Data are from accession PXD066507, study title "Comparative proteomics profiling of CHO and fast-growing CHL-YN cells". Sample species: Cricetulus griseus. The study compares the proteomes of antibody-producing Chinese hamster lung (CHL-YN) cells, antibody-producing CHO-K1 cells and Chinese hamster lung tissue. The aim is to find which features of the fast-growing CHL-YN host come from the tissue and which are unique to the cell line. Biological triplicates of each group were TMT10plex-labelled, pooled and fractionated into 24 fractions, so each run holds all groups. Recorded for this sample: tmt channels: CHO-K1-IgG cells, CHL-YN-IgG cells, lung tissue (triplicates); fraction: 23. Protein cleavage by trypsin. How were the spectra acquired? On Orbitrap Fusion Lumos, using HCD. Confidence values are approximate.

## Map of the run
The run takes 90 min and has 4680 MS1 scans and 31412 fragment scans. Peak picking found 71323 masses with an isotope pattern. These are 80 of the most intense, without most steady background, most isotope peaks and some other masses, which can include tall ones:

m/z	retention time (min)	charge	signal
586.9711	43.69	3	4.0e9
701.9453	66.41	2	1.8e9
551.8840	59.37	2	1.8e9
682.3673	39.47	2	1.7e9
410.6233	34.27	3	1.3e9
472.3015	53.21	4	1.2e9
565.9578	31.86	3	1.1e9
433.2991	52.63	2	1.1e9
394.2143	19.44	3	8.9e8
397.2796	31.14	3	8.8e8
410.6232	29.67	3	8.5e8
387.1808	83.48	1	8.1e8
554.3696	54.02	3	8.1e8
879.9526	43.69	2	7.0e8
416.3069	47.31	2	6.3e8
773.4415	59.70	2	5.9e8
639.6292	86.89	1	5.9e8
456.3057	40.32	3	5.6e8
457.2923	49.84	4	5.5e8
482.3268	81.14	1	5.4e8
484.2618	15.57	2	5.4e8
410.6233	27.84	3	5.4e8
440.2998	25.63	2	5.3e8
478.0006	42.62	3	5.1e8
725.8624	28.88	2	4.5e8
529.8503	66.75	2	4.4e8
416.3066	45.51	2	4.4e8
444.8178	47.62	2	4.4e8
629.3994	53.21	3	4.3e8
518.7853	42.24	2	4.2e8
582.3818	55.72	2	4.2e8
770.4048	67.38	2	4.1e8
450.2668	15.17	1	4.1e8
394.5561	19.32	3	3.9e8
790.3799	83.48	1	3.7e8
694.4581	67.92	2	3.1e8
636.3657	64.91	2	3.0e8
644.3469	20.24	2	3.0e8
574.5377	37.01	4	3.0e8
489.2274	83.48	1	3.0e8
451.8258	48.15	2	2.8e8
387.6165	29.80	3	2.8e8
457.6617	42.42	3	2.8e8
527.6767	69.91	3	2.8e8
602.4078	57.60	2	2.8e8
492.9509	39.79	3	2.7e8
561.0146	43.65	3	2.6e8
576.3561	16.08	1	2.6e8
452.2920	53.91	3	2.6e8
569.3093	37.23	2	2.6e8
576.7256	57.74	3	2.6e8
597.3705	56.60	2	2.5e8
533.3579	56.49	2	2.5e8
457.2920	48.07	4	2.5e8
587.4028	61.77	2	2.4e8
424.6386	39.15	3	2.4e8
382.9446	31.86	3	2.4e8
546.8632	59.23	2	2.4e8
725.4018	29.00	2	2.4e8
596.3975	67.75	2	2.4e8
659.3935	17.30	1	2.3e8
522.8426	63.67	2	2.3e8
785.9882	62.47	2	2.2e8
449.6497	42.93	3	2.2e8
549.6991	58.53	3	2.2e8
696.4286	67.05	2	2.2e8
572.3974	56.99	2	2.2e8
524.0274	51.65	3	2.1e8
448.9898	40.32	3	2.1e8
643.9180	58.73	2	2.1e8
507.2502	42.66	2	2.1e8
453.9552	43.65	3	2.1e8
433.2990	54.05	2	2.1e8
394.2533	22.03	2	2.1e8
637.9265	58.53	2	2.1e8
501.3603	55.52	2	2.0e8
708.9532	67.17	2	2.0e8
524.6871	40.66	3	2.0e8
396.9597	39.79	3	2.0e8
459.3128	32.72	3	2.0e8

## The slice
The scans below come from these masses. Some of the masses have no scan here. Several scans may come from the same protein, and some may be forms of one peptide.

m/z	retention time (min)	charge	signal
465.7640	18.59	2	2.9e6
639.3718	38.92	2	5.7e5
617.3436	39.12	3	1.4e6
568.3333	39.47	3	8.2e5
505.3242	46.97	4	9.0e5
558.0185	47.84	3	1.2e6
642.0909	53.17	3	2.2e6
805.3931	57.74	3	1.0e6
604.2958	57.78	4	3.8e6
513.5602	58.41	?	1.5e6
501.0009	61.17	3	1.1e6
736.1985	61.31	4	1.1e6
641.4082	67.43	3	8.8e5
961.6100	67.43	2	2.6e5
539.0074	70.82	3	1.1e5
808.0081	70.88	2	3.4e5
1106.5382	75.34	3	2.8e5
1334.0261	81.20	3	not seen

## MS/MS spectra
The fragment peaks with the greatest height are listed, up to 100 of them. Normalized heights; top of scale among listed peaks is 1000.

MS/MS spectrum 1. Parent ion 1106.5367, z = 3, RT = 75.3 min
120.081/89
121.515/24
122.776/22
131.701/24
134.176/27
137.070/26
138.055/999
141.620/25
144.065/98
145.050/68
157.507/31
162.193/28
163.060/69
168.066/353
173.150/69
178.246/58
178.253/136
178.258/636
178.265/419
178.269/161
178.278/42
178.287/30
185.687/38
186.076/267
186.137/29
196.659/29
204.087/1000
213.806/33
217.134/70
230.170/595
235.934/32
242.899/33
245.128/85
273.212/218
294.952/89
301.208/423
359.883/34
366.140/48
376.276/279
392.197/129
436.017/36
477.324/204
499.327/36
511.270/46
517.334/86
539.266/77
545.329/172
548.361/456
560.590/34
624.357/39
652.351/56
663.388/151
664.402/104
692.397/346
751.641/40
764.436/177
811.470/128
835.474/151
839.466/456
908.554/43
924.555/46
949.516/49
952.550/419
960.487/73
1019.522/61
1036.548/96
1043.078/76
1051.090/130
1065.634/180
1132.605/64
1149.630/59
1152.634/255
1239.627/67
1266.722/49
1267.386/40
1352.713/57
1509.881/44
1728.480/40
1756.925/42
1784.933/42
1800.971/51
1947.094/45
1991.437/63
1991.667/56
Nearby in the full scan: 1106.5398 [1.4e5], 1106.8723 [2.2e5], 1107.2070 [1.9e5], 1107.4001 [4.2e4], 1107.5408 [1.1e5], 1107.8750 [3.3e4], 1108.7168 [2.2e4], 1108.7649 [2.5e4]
Shortlist:
1. (tmt)-APFFFLLSN(HexNAc2Hex5)ATDATK(tmt), 90%
From: Uncharacterized protein LOC118238197 (LOC118238197, A0A9J7K0H3)
What each peak is:
376.276 → y1
477.324 → y2
548.361 → y3
663.388 → y4
764.436 → y5
835.474 → y6
949.516 → y7
1036.548 → y8
1149.630 → y9
1800.971 → y14
301.208 → b1
545.329 → b3
692.397 → b4
839.466 → b5
952.550 → b6
1065.634 → b7
1019.522 → y8-NH3
1132.605 → y9-NH3
273.212 → a1
517.334 → a3
664.402 → a4
811.470 → a5
924.555 → a6
138.055 → oxonium HexNAc fragment
144.065 → oxonium HexNAc fragment
168.066 → oxonium HexNAc-2H2O
186.076 → oxonium HexNAc-H2O
204.087 → oxonium HexNAc
366.140 → oxonium HexHexNAc
1051.090 → Y0 2+
1152.634 → Y1 2+
217.134 → int(PF-CO)
245.128 → int(PF)
392.197 → int(PFF)
539.266 → int(PFFF)
652.351 → int(PFFFL)
120.081 → imm. F
230.170 → cleaved tag

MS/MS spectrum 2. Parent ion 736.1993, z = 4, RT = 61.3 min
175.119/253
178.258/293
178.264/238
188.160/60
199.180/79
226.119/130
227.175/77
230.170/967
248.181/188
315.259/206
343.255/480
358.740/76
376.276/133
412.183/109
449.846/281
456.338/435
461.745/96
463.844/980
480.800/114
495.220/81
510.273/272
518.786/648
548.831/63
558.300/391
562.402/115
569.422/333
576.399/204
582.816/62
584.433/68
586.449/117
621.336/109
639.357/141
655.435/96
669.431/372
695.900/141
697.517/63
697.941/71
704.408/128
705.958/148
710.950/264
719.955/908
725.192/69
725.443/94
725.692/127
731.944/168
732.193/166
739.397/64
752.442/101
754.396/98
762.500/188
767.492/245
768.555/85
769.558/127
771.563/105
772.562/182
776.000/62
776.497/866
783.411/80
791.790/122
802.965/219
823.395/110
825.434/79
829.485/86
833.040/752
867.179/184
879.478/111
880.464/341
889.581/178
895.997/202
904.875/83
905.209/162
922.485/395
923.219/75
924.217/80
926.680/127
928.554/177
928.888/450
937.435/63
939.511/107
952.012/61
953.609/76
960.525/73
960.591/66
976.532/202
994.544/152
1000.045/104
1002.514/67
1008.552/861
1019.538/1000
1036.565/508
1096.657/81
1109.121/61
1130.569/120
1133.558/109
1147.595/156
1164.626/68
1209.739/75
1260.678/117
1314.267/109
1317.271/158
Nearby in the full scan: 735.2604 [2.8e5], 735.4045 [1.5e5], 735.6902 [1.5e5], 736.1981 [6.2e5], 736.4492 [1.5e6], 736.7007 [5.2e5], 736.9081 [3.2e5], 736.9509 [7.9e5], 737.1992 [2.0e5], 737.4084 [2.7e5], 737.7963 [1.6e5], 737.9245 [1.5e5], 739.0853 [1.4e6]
Shortlist:
1. (tmt)-LLLK(tmt)PQGETILLQPPAGRPQTGR, 99%
From: Pentatricopeptide repeat-containing protein 1 (Ptcd1, G3I386)
What each peak is:
175.119 → y1
558.300 → y5
939.511 → y9
1036.565 → y10
518.786 → y10 2+
1164.626 → y11
582.816 → y11 2+
639.357 → y12 2+
695.900 → y13 2+
752.442 → y14 2+
802.965 → y15 2+
895.997 → y17 2+
1008.552 → y19 2+
791.790 → y20 3+
829.485 → y21 3+
867.179 → y22 3+
343.255 → b1
456.338 → b2
569.422 → b3
926.680 → b4
463.844 → b4 2+
576.399 → b6 2+
669.431 → b8 2+
719.955 → b9 2+
776.497 → b10 2+
833.040 → b11 2+
889.581 → b12 2+
953.609 → b13 2+
923.219 → b22 3+
754.396 → y7-NH3
825.434 → y8-NH3
922.485 → y9-NH3
461.745 → y9-NH3 2+
1019.538 → y10-NH3
510.273 → y10-NH3 2+
1147.595 → y11-NH3
1260.678 → y12-NH3
1000.045 → y19-NH3 2+
710.950 → b9-H2O 2+
767.492 → b10-H2O 2+
315.259 → a1
731.944 → p-NH3 4+
199.180 → int(LL-CO)
226.119 → int(PQ)
227.175 → int(LL)
412.183 → int(PQGE)
584.433 → int(LLK(tmt))
230.170 → cleaved tag
732.193 → p-NH3 4+ isotope

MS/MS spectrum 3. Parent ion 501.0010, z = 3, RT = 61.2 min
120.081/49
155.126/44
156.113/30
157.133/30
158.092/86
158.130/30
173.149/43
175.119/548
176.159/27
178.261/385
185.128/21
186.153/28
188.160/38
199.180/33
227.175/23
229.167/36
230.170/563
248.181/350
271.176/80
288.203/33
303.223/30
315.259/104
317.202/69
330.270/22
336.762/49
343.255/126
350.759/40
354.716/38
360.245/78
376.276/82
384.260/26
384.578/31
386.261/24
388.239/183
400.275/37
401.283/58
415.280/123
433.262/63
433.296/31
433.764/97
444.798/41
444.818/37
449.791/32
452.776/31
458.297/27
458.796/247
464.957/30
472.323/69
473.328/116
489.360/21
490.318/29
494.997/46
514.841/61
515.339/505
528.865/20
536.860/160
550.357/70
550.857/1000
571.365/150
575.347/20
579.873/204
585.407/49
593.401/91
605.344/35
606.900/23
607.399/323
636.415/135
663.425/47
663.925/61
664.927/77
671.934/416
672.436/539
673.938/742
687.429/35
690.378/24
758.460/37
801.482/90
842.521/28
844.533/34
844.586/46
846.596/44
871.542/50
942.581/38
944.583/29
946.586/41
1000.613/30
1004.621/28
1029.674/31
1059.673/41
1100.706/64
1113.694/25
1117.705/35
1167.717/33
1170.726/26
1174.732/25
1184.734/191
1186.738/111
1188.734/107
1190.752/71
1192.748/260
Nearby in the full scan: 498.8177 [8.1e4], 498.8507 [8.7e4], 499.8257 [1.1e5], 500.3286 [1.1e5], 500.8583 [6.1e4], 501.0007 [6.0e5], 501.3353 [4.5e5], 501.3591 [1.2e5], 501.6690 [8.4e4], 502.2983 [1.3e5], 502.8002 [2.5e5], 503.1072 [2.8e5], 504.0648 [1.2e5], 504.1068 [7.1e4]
Shortlist:
1. (tmt)-IK(tmt)ESLALLR, 99%
From: OTU deubiquitinase with linear linkage specificity (Otulin, A0A8C2QEZ1)
What each peak is:
175.119 → y1
288.203 → y2
401.283 → y3
472.323 → y4
585.407 → y5
672.436 → y6
801.482 → y7
579.873 → y8 2+
343.255 → b1
350.759 → b2 2+
415.280 → b3 2+
458.796 → b4 2+
1029.674 → b5
515.339 → b5 2+
1100.706 → b6
550.857 → b6 2+
607.399 → b7 2+
158.092 → y1-NH3
271.176 → y2-NH3
384.260 → y3-NH3
571.365 → y8-NH3 2+
449.791 → b4-H2O 2+
315.259 → a1
494.997 → p-H2O 3+
157.133 → int(LA-CO)
185.128 → int(LA)
199.180 → int(LL-CO)
227.175 → int(LL)
230.170 → cleaved tag

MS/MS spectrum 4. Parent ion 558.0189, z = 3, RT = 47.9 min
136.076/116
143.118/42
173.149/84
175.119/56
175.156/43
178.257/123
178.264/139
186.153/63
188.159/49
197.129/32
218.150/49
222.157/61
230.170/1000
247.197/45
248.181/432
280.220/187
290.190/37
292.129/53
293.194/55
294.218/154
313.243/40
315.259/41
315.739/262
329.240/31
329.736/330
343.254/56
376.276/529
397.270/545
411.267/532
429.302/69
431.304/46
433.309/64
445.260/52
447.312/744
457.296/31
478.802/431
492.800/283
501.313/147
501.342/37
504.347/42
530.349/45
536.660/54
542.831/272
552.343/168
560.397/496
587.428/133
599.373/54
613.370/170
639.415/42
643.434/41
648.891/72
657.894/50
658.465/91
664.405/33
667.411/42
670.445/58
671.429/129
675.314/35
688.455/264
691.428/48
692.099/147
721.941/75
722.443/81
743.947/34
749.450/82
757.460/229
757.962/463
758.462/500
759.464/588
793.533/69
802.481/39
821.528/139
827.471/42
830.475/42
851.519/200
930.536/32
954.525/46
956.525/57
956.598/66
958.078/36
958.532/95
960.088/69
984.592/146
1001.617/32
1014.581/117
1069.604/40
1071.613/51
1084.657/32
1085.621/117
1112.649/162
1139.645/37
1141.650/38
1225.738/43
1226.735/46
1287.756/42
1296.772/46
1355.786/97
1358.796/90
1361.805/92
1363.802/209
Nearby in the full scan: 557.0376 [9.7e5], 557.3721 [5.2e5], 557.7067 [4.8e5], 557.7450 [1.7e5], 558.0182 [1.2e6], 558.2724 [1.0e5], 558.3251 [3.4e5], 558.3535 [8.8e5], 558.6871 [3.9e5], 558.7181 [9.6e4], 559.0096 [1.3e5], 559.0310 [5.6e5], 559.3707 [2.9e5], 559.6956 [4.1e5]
Shortlist:
1. (tmt)-K(tmt)AYYQLAK(tmt), 99%
From: DnaJ homolog subfamily A member 3, mitochondrial (Dnaja3, A0A8C2QMJ0)
What each peak is:
376.276 → y1
447.312 → y2
560.397 → y3
688.455 → y4
851.519 → y5
1014.581 → y6
1085.621 → y7
587.428 → b1
294.218 → b1 2+
658.465 → b2
329.736 → b2 2+
821.528 → b3
411.267 → b3 2+
984.592 → b4
492.800 → b4 2+
1112.649 → b5
1225.738 → b6
613.370 → b6 2+
1296.772 → b7
648.891 → b7 2+
429.302 → y2-H2O
670.445 → y4-H2O
671.429 → y4-NH3
793.533 → a3
956.598 → a4
1084.657 → a5
552.343 → p-NH3 3+
136.076 → imm. Y
230.170 → cleaved tag
1226.735 → b6 isotope

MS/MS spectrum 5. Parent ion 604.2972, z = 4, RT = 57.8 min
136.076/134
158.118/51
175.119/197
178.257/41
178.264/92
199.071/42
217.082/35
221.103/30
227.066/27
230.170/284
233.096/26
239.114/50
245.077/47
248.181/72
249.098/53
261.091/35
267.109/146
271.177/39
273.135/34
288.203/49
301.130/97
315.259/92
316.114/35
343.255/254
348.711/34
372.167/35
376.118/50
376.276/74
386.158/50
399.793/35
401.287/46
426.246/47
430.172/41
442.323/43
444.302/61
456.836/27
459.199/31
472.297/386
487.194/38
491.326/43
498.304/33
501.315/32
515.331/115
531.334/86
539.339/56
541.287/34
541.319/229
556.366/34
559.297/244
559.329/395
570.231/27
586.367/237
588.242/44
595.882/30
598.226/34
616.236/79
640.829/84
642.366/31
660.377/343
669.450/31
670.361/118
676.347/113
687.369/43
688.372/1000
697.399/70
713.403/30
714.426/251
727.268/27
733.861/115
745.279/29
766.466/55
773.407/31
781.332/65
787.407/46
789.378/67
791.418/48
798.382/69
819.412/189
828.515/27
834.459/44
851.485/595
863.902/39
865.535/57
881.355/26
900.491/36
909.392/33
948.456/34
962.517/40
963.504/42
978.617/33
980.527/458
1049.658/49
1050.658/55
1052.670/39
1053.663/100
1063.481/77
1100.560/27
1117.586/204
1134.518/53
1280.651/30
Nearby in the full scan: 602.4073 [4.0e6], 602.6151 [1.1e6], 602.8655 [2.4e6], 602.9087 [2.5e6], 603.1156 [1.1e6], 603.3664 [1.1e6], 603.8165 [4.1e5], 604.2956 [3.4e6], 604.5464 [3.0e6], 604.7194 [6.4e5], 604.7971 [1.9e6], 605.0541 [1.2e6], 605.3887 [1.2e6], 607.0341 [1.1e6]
Shortlist:
1. (tmt)-LESEMEDAYHEHQANLLR, 99%
From: Splicing factor proline/glutamine rich (polypyrimidine tract binding protein associated) (Sfpq, A0A8C2LX33)
What each peak is:
175.119 → y1
288.203 → y2
401.287 → y3
515.331 → y4
586.367 → y5
714.426 → y6
851.485 → y7
426.246 → y7 2+
980.527 → y8
1117.586 → y9
559.297 → y9 2+
1280.651 → y10
640.829 → y10 2+
676.347 → y11 2+
733.861 → y12 2+
798.382 → y13 2+
863.902 → y14 2+
343.255 → b1
472.297 → b2
559.329 → b3
688.372 → b4
819.412 → b5
948.456 → b6
1063.481 → b7
1134.518 → b8
271.177 → y2-NH3
498.304 → y4-NH3
697.399 → y6-NH3
834.459 → y7-NH3
962.517 → y8-H2O
963.504 → y8-NH3
1100.560 → y9-NH3
789.378 → y13-H2O 2+
541.319 → b3-H2O
670.361 → b4-H2O
315.259 → a1
444.302 → a2
531.334 → a3
660.377 → a4
791.418 → a5
199.071 → int(ES-H2O)
217.082 → int(ES)
227.066 → int(ED-H2O)
233.096 → int(EM-CO)
239.114 → int(HE-CO)
245.077 → int(ED)
249.098 → int(HE-H2O)
261.091 → int(EM)
267.109 → int(HE)
273.135 → int(YH-CO)
301.130 → int(YH)
316.114 → int(EDA)
372.167 → int(AYH)
376.118 → int(MED)
430.172 → int(YHE)
487.194 → int(DAYH)
136.076 → imm. Y
230.170 → cleaved tag

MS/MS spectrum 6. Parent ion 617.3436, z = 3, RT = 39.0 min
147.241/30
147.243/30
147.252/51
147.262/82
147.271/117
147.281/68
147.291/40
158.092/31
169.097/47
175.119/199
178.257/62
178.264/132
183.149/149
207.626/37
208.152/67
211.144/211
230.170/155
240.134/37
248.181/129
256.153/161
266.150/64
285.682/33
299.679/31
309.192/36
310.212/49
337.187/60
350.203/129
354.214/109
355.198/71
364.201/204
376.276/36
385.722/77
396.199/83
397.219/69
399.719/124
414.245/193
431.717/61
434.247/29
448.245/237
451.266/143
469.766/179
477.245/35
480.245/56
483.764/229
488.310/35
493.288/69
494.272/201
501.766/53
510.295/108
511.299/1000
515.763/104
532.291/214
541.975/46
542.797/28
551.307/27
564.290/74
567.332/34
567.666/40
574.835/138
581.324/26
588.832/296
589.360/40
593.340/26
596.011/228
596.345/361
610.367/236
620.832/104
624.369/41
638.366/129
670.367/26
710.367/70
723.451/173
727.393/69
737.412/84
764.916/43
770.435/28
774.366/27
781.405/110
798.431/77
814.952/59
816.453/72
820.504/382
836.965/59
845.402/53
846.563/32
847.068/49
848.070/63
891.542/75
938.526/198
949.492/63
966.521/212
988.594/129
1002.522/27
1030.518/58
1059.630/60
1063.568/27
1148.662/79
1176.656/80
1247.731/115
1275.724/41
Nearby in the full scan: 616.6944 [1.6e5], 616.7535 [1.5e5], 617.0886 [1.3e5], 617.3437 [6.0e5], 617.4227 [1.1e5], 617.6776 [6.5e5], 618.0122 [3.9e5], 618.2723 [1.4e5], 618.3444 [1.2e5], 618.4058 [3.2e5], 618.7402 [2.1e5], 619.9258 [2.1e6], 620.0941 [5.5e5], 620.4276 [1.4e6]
Shortlist:
1. (tmt)-M(ox)REEAPAPLVPPAAR, 99%
From: Methylosome protein WDR77 (Wdr77, A0A9J7JBS8)
What each peak is:
175.119 → y1
414.245 → y4
207.626 → y4 2+
511.299 → y5
256.153 → y5 2+
610.367 → y6
723.451 → y7
820.504 → y8
891.542 → y9
988.594 → y10
1059.630 → y11
737.412 → y14 2+
396.199 → b4 2+
431.717 → b5 2+
480.245 → b6 2+
1030.518 → b7
515.763 → b7 2+
564.290 → b8 2+
620.832 → b9 2+
670.367 → b10 2+
158.092 → y1-NH3
397.219 → y4-NH3
494.272 → y5-NH3
593.340 → y6-NH3
727.393 → b4-CH4SO
774.366 → b4-NH3
798.431 → b5-CH4SO
845.402 → b5-NH3
966.521 → b7-CH4SO
1063.568 → b8-CH4SO
1176.656 → b9-CH4SO
1275.724 → b10-CH4SO
1002.522 → a7
596.011 → p-CH4SO 3+
240.134 → int(APA)
266.150 → int(PAP)
310.212 → int(PLV)
337.187 → int(APAP)
230.170 → cleaved tag
596.345 → p-CH4SO 3+ isotope

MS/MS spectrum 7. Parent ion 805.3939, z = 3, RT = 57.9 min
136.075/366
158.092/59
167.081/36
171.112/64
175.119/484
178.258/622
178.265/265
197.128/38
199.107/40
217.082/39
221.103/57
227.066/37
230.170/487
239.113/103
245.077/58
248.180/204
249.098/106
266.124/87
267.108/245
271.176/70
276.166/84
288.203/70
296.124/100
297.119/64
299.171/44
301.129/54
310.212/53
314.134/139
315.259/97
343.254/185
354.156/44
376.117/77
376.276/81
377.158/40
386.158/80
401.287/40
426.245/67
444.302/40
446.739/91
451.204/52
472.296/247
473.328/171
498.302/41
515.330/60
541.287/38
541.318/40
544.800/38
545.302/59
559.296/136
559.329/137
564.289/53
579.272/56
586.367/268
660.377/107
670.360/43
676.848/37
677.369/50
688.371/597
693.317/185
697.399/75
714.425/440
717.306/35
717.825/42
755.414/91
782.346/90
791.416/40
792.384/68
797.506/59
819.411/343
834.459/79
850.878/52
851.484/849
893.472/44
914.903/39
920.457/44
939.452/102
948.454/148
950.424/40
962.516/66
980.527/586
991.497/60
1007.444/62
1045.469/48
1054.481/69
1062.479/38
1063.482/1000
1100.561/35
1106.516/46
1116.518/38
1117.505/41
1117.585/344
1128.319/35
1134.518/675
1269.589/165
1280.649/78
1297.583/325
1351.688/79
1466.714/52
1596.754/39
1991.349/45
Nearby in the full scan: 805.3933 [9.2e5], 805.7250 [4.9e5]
The same neutral mass as scan 5, at another charge and at about the same time. The peaks in common include scan 5's y5, y6, y7, y7 2+, y8, y9, y9 2+ and y10.
Shortlist:
1. (tmt)-LESEMEDAYHEHQANLLR, 99%
From: Splicing factor proline/glutamine rich (polypyrimidine tract binding protein associated) (Sfpq, A0A8C2LX33)
What each peak is:
175.119 → y1
288.203 → y2
401.287 → y3
515.330 → y4
586.367 → y5
714.425 → y6
851.484 → y7
426.245 → y7 2+
980.527 → y8
1117.585 → y9
559.296 → y9 2+
1280.649 → y10
1351.688 → y11
1466.714 → y12
343.254 → b1
472.296 → b2
559.329 → b3
688.371 → b4
819.411 → b5
948.454 → b6
1063.482 → b7
1134.518 → b8
1297.583 → b9
717.825 → b10 2+
782.346 → b11 2+
850.878 → b12 2+
914.903 → b13 2+
950.424 → b14 2+
1007.444 → b15 2+
158.092 → y1-NH3
271.176 → y2-NH3
498.302 → y4-NH3
697.399 → y6-NH3
834.459 → y7-NH3
962.516 → y8-H2O
1100.561 → y9-NH3
541.318 → b3-H2O
670.360 → b4-H2O
1045.469 → b7-H2O
1116.518 → b8-H2O
315.259 → a1
444.302 → a2
660.377 → a4
791.416 → a5
920.457 → a6
1269.589 → a9
217.082 → int(ES)
227.066 → int(ED-H2O)
239.113 → int(HE-CO)
245.077 → int(ED)
249.098 → int(HE-H2O)
266.124 → int(HQ)
267.108 → int(HE)
299.171 → int(ANL)
301.129 → int(YH)
376.117 → int(MED)
451.204 → int(HQAN)
136.075 → imm. Y
230.170 → cleaved tag

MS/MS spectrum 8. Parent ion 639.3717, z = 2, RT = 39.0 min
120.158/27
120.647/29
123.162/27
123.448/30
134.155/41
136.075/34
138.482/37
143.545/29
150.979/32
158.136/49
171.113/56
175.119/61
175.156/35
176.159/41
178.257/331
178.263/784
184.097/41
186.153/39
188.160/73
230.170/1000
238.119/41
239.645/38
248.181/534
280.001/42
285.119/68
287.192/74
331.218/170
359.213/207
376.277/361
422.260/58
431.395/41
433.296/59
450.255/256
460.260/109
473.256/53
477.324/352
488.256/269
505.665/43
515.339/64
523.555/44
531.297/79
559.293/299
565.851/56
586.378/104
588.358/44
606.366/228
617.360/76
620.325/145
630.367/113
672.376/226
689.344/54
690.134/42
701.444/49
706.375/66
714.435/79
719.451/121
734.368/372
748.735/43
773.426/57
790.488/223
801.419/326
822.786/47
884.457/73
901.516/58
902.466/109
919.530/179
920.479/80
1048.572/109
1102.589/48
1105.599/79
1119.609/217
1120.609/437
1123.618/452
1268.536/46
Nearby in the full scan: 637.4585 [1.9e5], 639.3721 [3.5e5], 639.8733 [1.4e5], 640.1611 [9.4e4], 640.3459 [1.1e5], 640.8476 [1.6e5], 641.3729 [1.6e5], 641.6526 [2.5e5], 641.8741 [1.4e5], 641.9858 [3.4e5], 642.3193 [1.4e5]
Shortlist:
1. (tmt)-EEALETK(tmt), 99%
From: Beta-centractin (I79_004088, G3H1Q6)
What each peak is:
376.277 → y1
477.324 → y2
606.366 → y3
719.451 → y4
790.488 → y5
919.530 → y6
359.213 → b1
488.256 → b2
559.293 → b3
672.376 → b4
801.419 → b5
902.466 → b6
588.358 → y3-H2O
701.444 → y4-H2O
901.516 → y6-H2O
884.457 → b6-H2O
331.218 → a1
531.297 → a3
773.426 → a5
630.367 → p-H2O 2+
230.170 → cleaved tag

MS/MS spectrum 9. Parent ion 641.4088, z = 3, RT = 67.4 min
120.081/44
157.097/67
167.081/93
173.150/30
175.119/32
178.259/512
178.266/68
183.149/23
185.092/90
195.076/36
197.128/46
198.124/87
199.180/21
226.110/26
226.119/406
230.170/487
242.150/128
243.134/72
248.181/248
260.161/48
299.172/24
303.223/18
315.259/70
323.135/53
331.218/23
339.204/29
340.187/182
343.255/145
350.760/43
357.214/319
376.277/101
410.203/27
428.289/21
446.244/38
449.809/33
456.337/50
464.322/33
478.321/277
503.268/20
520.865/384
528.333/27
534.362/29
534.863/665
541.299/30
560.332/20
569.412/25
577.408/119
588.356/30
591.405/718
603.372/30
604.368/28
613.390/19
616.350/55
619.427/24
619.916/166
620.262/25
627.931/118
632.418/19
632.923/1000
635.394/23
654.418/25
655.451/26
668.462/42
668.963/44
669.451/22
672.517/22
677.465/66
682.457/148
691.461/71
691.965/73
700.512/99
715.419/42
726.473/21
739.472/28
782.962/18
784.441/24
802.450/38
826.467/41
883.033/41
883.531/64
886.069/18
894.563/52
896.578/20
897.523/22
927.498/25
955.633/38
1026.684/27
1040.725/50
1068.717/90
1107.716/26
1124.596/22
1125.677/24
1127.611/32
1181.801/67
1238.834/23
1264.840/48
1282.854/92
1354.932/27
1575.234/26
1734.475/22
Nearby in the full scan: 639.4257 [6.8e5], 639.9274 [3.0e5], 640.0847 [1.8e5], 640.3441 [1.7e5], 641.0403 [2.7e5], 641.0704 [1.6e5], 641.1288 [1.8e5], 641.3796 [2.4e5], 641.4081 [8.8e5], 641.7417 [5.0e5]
Shortlist:
1. (tmt)-IK(tmt)PTGLLTVPSPQI, 99%
From: TBC domain-containing protein kinase-like protein (H671_1g1746, A0A061IQ33)
What each peak is:
260.161 → y2
357.214 → y3
541.299 → y5
343.255 → b1
700.512 → b2
350.760 → b2 2+
449.809 → b4 2+
955.633 → b5
478.321 → b5 2+
1068.717 → b6
534.863 → b6 2+
1181.801 → b7
591.405 → b7 2+
1282.854 → b8
691.461 → b9 2+
242.150 → y2-H2O
243.134 → y2-NH3
339.204 → y3-H2O
340.187 → y3-NH3
1264.840 → b8-H2O
632.923 → b8-H2O 2+
682.457 → b9-H2O 2+
315.259 → a1
672.517 → a2
1040.725 → a6
157.097 → int(PS-CO)
167.081 → int(PS-H2O)
185.092 → int(PS)
197.128 → int(VP)
198.124 → int(PQ-CO)
226.119 → int(PQ)
410.203 → int(PSPQ)
613.390 → int(K(tmt)PTG)
230.170 → cleaved tag
691.965 → b9 2+ isotope

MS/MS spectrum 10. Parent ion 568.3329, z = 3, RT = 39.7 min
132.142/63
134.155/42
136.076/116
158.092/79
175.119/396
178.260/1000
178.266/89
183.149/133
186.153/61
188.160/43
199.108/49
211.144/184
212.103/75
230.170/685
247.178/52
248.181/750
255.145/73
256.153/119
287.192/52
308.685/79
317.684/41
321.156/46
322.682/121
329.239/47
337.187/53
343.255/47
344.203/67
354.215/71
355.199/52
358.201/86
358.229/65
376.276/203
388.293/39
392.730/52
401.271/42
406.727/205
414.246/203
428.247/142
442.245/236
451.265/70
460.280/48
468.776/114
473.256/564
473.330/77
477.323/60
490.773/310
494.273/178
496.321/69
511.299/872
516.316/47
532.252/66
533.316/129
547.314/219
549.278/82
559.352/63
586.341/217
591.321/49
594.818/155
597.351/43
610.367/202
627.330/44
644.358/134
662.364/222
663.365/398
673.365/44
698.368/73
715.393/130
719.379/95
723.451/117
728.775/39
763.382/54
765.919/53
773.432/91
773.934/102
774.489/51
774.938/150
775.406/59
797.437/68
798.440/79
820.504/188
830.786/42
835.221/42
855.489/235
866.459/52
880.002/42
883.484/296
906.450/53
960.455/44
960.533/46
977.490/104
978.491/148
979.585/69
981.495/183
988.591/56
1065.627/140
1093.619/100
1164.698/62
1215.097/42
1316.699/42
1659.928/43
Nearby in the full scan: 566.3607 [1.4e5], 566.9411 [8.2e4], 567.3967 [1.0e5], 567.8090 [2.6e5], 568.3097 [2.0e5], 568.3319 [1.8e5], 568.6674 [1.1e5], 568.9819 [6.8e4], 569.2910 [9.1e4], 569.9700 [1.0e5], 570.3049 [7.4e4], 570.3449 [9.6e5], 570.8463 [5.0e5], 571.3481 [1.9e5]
Compared with scan 6, the neutral mass is about 147.03 Da lighter. Shared peaks include scan 6's y1, y4, y5, y5 2+, y6, y7, y8 and y10. Moved by the same mass, divided by the ion's charge: scan 6's b4 2+ to 322.682 (b3 2+ here), b5 2+ to 358.201 (b4 2+ here), b6 2+ to 406.727 (b5 2+ here), b7 to 883.484 (b6 here), b7 2+ to 442.245 (b6 2+ here).
Shortlist:
1. (tmt)-REEAPAPLVPPAAR, 99%
From: Methylosome protein WDR77 (Wdr77, A0A9J7JBS8)
What each peak is:
175.119 → y1
414.246 → y4
511.299 → y5
256.153 → y5 2+
610.367 → y6
723.451 → y7
820.504 → y8
988.591 → y10
644.358 → b3
322.682 → b3 2+
715.393 → b4
358.201 → b4 2+
406.727 → b5 2+
883.484 → b6
442.245 → b6 2+
490.773 → b7 2+
1093.619 → b8
547.314 → b8 2+
158.092 → y1-NH3
494.273 → y5-NH3
627.330 → b3-NH3
698.368 → b4-NH3
866.459 → b6-NH3
855.489 → a6
1065.627 → a8
337.187 → int(APAP)
230.170 → cleaved tag

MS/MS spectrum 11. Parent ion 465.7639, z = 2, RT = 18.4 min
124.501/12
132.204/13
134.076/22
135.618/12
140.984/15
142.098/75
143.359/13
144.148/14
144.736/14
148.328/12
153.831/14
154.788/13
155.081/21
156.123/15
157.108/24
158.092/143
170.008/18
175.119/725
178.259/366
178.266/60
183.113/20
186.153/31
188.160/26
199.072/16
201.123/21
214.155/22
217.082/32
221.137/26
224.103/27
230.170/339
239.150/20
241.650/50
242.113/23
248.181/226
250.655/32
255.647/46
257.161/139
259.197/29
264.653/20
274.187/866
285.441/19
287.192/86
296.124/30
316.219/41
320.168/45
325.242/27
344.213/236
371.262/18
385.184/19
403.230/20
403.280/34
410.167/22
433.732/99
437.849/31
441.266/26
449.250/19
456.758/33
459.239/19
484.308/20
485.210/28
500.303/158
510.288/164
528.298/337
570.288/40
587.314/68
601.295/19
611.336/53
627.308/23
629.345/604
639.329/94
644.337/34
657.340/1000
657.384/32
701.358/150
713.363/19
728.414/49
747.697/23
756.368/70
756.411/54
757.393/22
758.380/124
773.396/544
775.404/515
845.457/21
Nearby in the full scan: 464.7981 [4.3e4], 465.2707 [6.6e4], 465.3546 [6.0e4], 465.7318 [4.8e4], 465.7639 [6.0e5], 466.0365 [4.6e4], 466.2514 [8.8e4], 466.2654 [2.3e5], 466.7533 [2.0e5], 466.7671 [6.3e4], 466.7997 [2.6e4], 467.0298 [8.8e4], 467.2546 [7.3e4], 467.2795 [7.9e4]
Shortlist:
1. (tmt)-GGPSEVR, 99%
From: Serine/threonine-protein kinase DCLK1 (Dclk1, A0A8C2LTW4)
What each peak is:
175.119 → y1
274.187 → y2
403.230 → y3
587.314 → y5
644.337 → y6
287.192 → b1
344.213 → b2
441.266 → b3
528.298 → b4
657.340 → b5
756.411 → b6
157.108 → y1-H2O
158.092 → y1-NH3
257.161 → y2-NH3
570.288 → y5-NH3
627.308 → y6-NH3
510.288 → b4-H2O
639.329 → b5-H2O
259.197 → a1
316.219 → a2
500.303 → a4
629.345 → a5
728.414 → a6
456.758 → p-H2O 2+
155.081 → int(GP)
199.072 → int(SE-H2O)
217.082 → int(SE)
224.103 → int(GPS-H2O)
242.113 → int(GPS)
230.170 → cleaved tag

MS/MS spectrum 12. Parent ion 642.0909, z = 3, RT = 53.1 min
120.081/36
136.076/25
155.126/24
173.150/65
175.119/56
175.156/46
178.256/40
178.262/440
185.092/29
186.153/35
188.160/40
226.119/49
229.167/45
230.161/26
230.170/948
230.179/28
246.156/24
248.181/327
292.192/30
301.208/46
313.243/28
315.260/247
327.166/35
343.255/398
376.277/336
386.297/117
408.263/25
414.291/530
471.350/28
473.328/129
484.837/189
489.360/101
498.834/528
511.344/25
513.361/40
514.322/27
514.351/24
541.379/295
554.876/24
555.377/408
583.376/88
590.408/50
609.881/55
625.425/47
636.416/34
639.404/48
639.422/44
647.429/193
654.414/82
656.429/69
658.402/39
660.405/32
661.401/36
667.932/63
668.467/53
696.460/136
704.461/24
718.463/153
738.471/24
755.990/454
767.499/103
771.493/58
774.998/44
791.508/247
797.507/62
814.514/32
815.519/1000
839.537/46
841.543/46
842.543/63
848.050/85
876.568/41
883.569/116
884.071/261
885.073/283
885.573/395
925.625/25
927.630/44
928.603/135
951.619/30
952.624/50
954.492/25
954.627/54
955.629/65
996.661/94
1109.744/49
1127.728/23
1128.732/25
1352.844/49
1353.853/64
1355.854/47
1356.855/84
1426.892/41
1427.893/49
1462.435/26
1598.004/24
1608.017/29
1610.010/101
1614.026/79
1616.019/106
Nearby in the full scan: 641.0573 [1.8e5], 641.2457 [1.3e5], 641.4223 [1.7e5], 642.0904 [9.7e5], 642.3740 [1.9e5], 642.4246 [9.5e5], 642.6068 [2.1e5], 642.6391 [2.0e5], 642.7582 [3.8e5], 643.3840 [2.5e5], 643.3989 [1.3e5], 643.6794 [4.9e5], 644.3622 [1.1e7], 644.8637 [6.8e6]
Shortlist:
1. (tmt)-LAPQK(tmt)LPAGTLK(tmt), 99%
From: Pseudouridylate synthase RPUSD4, mitochondrial (Rpusd4, G3HFJ7)
What each peak is:
376.277 → y1
489.360 → y2
590.408 → y3
647.429 → y4
718.463 → y5
815.519 → y6
408.263 → y6 2+
928.603 → y7
755.990 → y10 2+
791.508 → y11 2+
343.255 → b1
414.291 → b2
511.344 → b3
639.404 → b4
996.661 → b5
498.834 → b5 2+
1109.744 → b6
555.377 → b6 2+
639.422 → b8 2+
667.932 → b9 2+
774.998 → b11 2+
471.350 → y2-H2O
797.507 → y6-H2O
315.260 → a1
386.297 → a2
636.416 → p-NH3 3+
226.119 → int(PQ)
327.166 → int(PAGT)
583.376 → int(PQK(tmt))
654.414 → int(APQK(tmt))
696.460 → int(PQK(tmt)L)
230.170 → cleaved tag

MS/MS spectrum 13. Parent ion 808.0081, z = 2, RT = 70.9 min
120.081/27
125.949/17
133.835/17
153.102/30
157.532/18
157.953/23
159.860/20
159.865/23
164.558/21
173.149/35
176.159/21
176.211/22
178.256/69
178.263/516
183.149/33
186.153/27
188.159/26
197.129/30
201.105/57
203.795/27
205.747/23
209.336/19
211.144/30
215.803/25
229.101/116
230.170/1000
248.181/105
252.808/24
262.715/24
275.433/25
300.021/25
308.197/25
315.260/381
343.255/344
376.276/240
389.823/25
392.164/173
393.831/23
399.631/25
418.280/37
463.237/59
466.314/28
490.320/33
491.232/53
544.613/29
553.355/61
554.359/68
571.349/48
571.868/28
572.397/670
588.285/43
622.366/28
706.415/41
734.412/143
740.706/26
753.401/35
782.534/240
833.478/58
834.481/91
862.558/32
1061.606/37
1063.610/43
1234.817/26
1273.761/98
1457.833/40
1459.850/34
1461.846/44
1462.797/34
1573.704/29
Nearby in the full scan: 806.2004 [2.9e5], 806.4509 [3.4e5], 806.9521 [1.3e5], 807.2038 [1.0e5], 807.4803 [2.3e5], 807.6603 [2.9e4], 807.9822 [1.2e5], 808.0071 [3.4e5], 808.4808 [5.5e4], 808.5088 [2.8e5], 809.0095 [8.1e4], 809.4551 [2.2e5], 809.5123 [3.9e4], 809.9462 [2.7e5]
Shortlist:
1. (tmt)-IPMYVPIPVK(tmt), 95%
From: Uncharacterized protein LOC118238197 (LOC118238197, A0A9J7K0H3)
What each peak is:
376.276 → y1
572.397 → y3
782.534 → y5
343.255 → b1
571.349 → b3
734.412 → b4
833.478 → b5
315.260 → a1
706.415 → a4
308.197 → int(PIP)
392.164 → int(PMY)
491.232 → int(PMYV)
588.285 → int(PMYVP)
230.170 → cleaved tag

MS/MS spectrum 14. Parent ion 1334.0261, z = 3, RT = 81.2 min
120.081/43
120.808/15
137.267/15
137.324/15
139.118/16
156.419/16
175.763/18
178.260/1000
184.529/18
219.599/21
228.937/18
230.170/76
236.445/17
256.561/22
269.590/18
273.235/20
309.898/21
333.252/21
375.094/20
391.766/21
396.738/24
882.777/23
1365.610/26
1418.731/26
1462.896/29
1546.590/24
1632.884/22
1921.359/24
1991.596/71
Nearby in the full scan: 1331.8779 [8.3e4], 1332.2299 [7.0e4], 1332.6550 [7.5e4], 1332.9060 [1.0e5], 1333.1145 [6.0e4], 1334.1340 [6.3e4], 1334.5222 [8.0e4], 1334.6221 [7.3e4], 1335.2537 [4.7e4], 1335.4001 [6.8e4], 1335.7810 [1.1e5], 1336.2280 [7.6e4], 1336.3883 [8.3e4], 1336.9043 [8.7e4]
Shortlist: none found

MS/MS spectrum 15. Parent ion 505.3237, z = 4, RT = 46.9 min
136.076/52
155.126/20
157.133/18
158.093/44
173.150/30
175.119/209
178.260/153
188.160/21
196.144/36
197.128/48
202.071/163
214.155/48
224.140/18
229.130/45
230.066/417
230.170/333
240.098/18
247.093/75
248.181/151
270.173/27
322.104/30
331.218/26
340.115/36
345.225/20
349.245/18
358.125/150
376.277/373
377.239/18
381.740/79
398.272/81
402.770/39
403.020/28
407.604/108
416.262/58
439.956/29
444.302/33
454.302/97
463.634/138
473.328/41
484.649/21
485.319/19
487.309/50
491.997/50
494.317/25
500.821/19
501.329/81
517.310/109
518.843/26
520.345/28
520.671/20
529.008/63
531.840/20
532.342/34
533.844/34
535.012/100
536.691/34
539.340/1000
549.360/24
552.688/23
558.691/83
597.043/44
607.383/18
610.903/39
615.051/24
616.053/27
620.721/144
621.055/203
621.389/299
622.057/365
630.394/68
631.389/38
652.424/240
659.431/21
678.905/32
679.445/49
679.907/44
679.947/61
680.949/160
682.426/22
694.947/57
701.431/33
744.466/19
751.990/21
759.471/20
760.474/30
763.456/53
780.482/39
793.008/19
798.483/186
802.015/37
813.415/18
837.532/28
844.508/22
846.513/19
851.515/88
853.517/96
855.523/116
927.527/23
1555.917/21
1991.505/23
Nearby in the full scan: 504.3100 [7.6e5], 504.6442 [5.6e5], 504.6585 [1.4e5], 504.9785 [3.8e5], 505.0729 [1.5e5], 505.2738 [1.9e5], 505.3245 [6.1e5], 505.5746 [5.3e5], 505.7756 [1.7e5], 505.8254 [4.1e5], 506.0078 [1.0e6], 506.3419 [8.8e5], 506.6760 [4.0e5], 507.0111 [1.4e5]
Shortlist:
1. (tmt)-FK(tmt)K(tmt)EPALTAVAR, 99%
From: Interferon regulatory factor 2 binding protein 2 (Irf2bp2, A0A8C2LGZ0)
What each peak is:
175.119 → y1
345.225 → y3
416.262 → y4
517.310 → y5
630.394 → y6
701.431 → y7
798.483 → y8
927.527 → y9
377.239 → b1
610.903 → b4 2+
407.604 → b4 3+
659.431 → b5 2+
439.956 → b5 3+
694.947 → b6 2+
463.634 → b6 3+
501.329 → b7 3+
802.015 → b8 2+
535.012 → b8 3+
837.532 → b9 2+
558.691 → b9 3+
158.093 → y1-NH3
229.130 → y2-NH3
793.008 → b8-H2O 2+
349.245 → a1
500.821 → p-H2O 4+
230.170 → cleaved tag

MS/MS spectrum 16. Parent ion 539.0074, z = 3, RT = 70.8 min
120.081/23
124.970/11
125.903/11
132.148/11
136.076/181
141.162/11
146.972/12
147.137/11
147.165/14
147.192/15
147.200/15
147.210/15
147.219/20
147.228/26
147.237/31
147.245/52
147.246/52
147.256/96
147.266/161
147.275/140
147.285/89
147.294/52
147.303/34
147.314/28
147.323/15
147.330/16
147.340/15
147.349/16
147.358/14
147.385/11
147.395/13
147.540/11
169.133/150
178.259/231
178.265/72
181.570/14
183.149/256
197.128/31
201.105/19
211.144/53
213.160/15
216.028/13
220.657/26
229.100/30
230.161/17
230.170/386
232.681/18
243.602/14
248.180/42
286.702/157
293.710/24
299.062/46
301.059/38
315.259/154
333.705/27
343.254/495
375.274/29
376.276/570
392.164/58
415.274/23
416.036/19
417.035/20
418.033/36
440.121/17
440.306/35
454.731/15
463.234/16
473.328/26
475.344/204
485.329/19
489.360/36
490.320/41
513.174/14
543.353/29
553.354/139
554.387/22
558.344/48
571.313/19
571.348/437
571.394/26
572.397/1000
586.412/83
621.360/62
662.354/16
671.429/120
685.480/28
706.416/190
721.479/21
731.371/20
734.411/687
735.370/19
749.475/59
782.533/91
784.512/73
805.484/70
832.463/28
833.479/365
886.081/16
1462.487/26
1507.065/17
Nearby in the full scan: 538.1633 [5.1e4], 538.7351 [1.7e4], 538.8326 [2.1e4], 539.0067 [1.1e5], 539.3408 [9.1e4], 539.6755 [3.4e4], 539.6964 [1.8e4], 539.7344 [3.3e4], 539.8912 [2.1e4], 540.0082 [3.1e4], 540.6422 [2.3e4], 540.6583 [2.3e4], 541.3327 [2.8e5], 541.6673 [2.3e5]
Same neutral mass as scan 13, in a different charge state and at about the same time. Shared peaks include scan 13's b1, b3, b4, b5, y1, y3 and y5.
Shortlist:
1. (tmt)-IPMYVPIPVK(tmt), 99%
From: Uncharacterized protein LOC118238197 (LOC118238197, A0A9J7K0H3)
What each peak is:
376.276 → y1
475.344 → y2
572.397 → y3
286.702 → y3 2+
685.480 → y4
782.533 → y5
343.254 → b1
440.306 → b2
571.348 → b3
734.411 → b4
833.479 → b5
554.387 → y3-H2O
315.259 → a1
543.353 → a3
706.416 → a4
805.484 → a5
169.133 → int(VP-CO)
183.149 → int(PI-CO)
197.128 → int(VP)
201.105 → int(PM-CO)
211.144 → int(PI)
229.100 → int(PM)
392.164 → int(PMY)
136.076 → imm. Y
230.170 → cleaved tag

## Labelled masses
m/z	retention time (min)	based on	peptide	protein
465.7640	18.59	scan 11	(tmt)-GGPSEVR	Dclk1
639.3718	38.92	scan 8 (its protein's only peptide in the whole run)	(tmt)-EEALETK(tmt)	Beta-centractin (G3H1Q6) (rests on one peptide)
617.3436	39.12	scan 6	(tmt)-M(ox)REEAPAPLVPPAAR	Wdr77
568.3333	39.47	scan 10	(tmt)-REEAPAPLVPPAAR	Wdr77
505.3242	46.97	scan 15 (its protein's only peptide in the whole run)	(tmt)-FK(tmt)K(tmt)EPALTAVAR	Irf2bp2 (rests on one peptide)
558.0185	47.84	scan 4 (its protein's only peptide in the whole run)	(tmt)-K(tmt)AYYQLAK(tmt)	Dnaja3 (rests on one peptide)
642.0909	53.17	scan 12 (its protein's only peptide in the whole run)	(tmt)-LAPQK(tmt)LPAGTLK(tmt)	Rpusd4 (rests on one peptide)
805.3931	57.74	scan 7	(tmt)-LESEMEDAYHEHQANLLR	Sfpq
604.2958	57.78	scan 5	(tmt)-LESEMEDAYHEHQANLLR	Sfpq
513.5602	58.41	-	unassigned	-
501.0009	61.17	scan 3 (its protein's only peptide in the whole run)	(tmt)-IK(tmt)ESLALLR	Otulin (rests on one peptide)
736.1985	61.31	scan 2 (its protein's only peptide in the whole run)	(tmt)-LLLK(tmt)PQGETILLQPPAGRPQTGR	Ptcd1 (rests on one peptide)
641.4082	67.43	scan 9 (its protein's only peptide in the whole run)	(tmt)-IK(tmt)PTGLLTVPSPQI	TBC domain-containing protein kinase-like protein (A0A061IQ33) (rests on one peptide)
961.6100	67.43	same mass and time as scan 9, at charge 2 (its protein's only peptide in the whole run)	(tmt)-IK(tmt)PTGLLTVPSPQI	TBC domain-containing protein kinase-like protein (A0A061IQ33) (rests on one peptide)
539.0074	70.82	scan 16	(tmt)-IPMYVPIPVK(tmt)	Uncharacterized protein LOC118238197 (A0A9J7K0H3)
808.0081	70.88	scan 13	(tmt)-IPMYVPIPVK(tmt)	Uncharacterized protein LOC118238197 (A0A9J7K0H3)
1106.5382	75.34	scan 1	(tmt)-APFFFLLSN(HexNAc2Hex5)ATDATK(tmt)	Uncharacterized protein LOC118238197 (A0A9J7K0H3)
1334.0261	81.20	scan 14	unassigned	-

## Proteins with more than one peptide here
- Scans 1, 13 and 16: 2 peptides of Uncharacterized protein LOC118238197 (LOC118238197, A0A9J7K0H3). These scans cover residues 295-309 and 339-348 of its 583 residues.
- Scans 6 and 10: 2 peptides of Methylosome protein WDR77 (Wdr77, A0A9J7JBS8). These scans cover residues 1-15 of its 342 residues.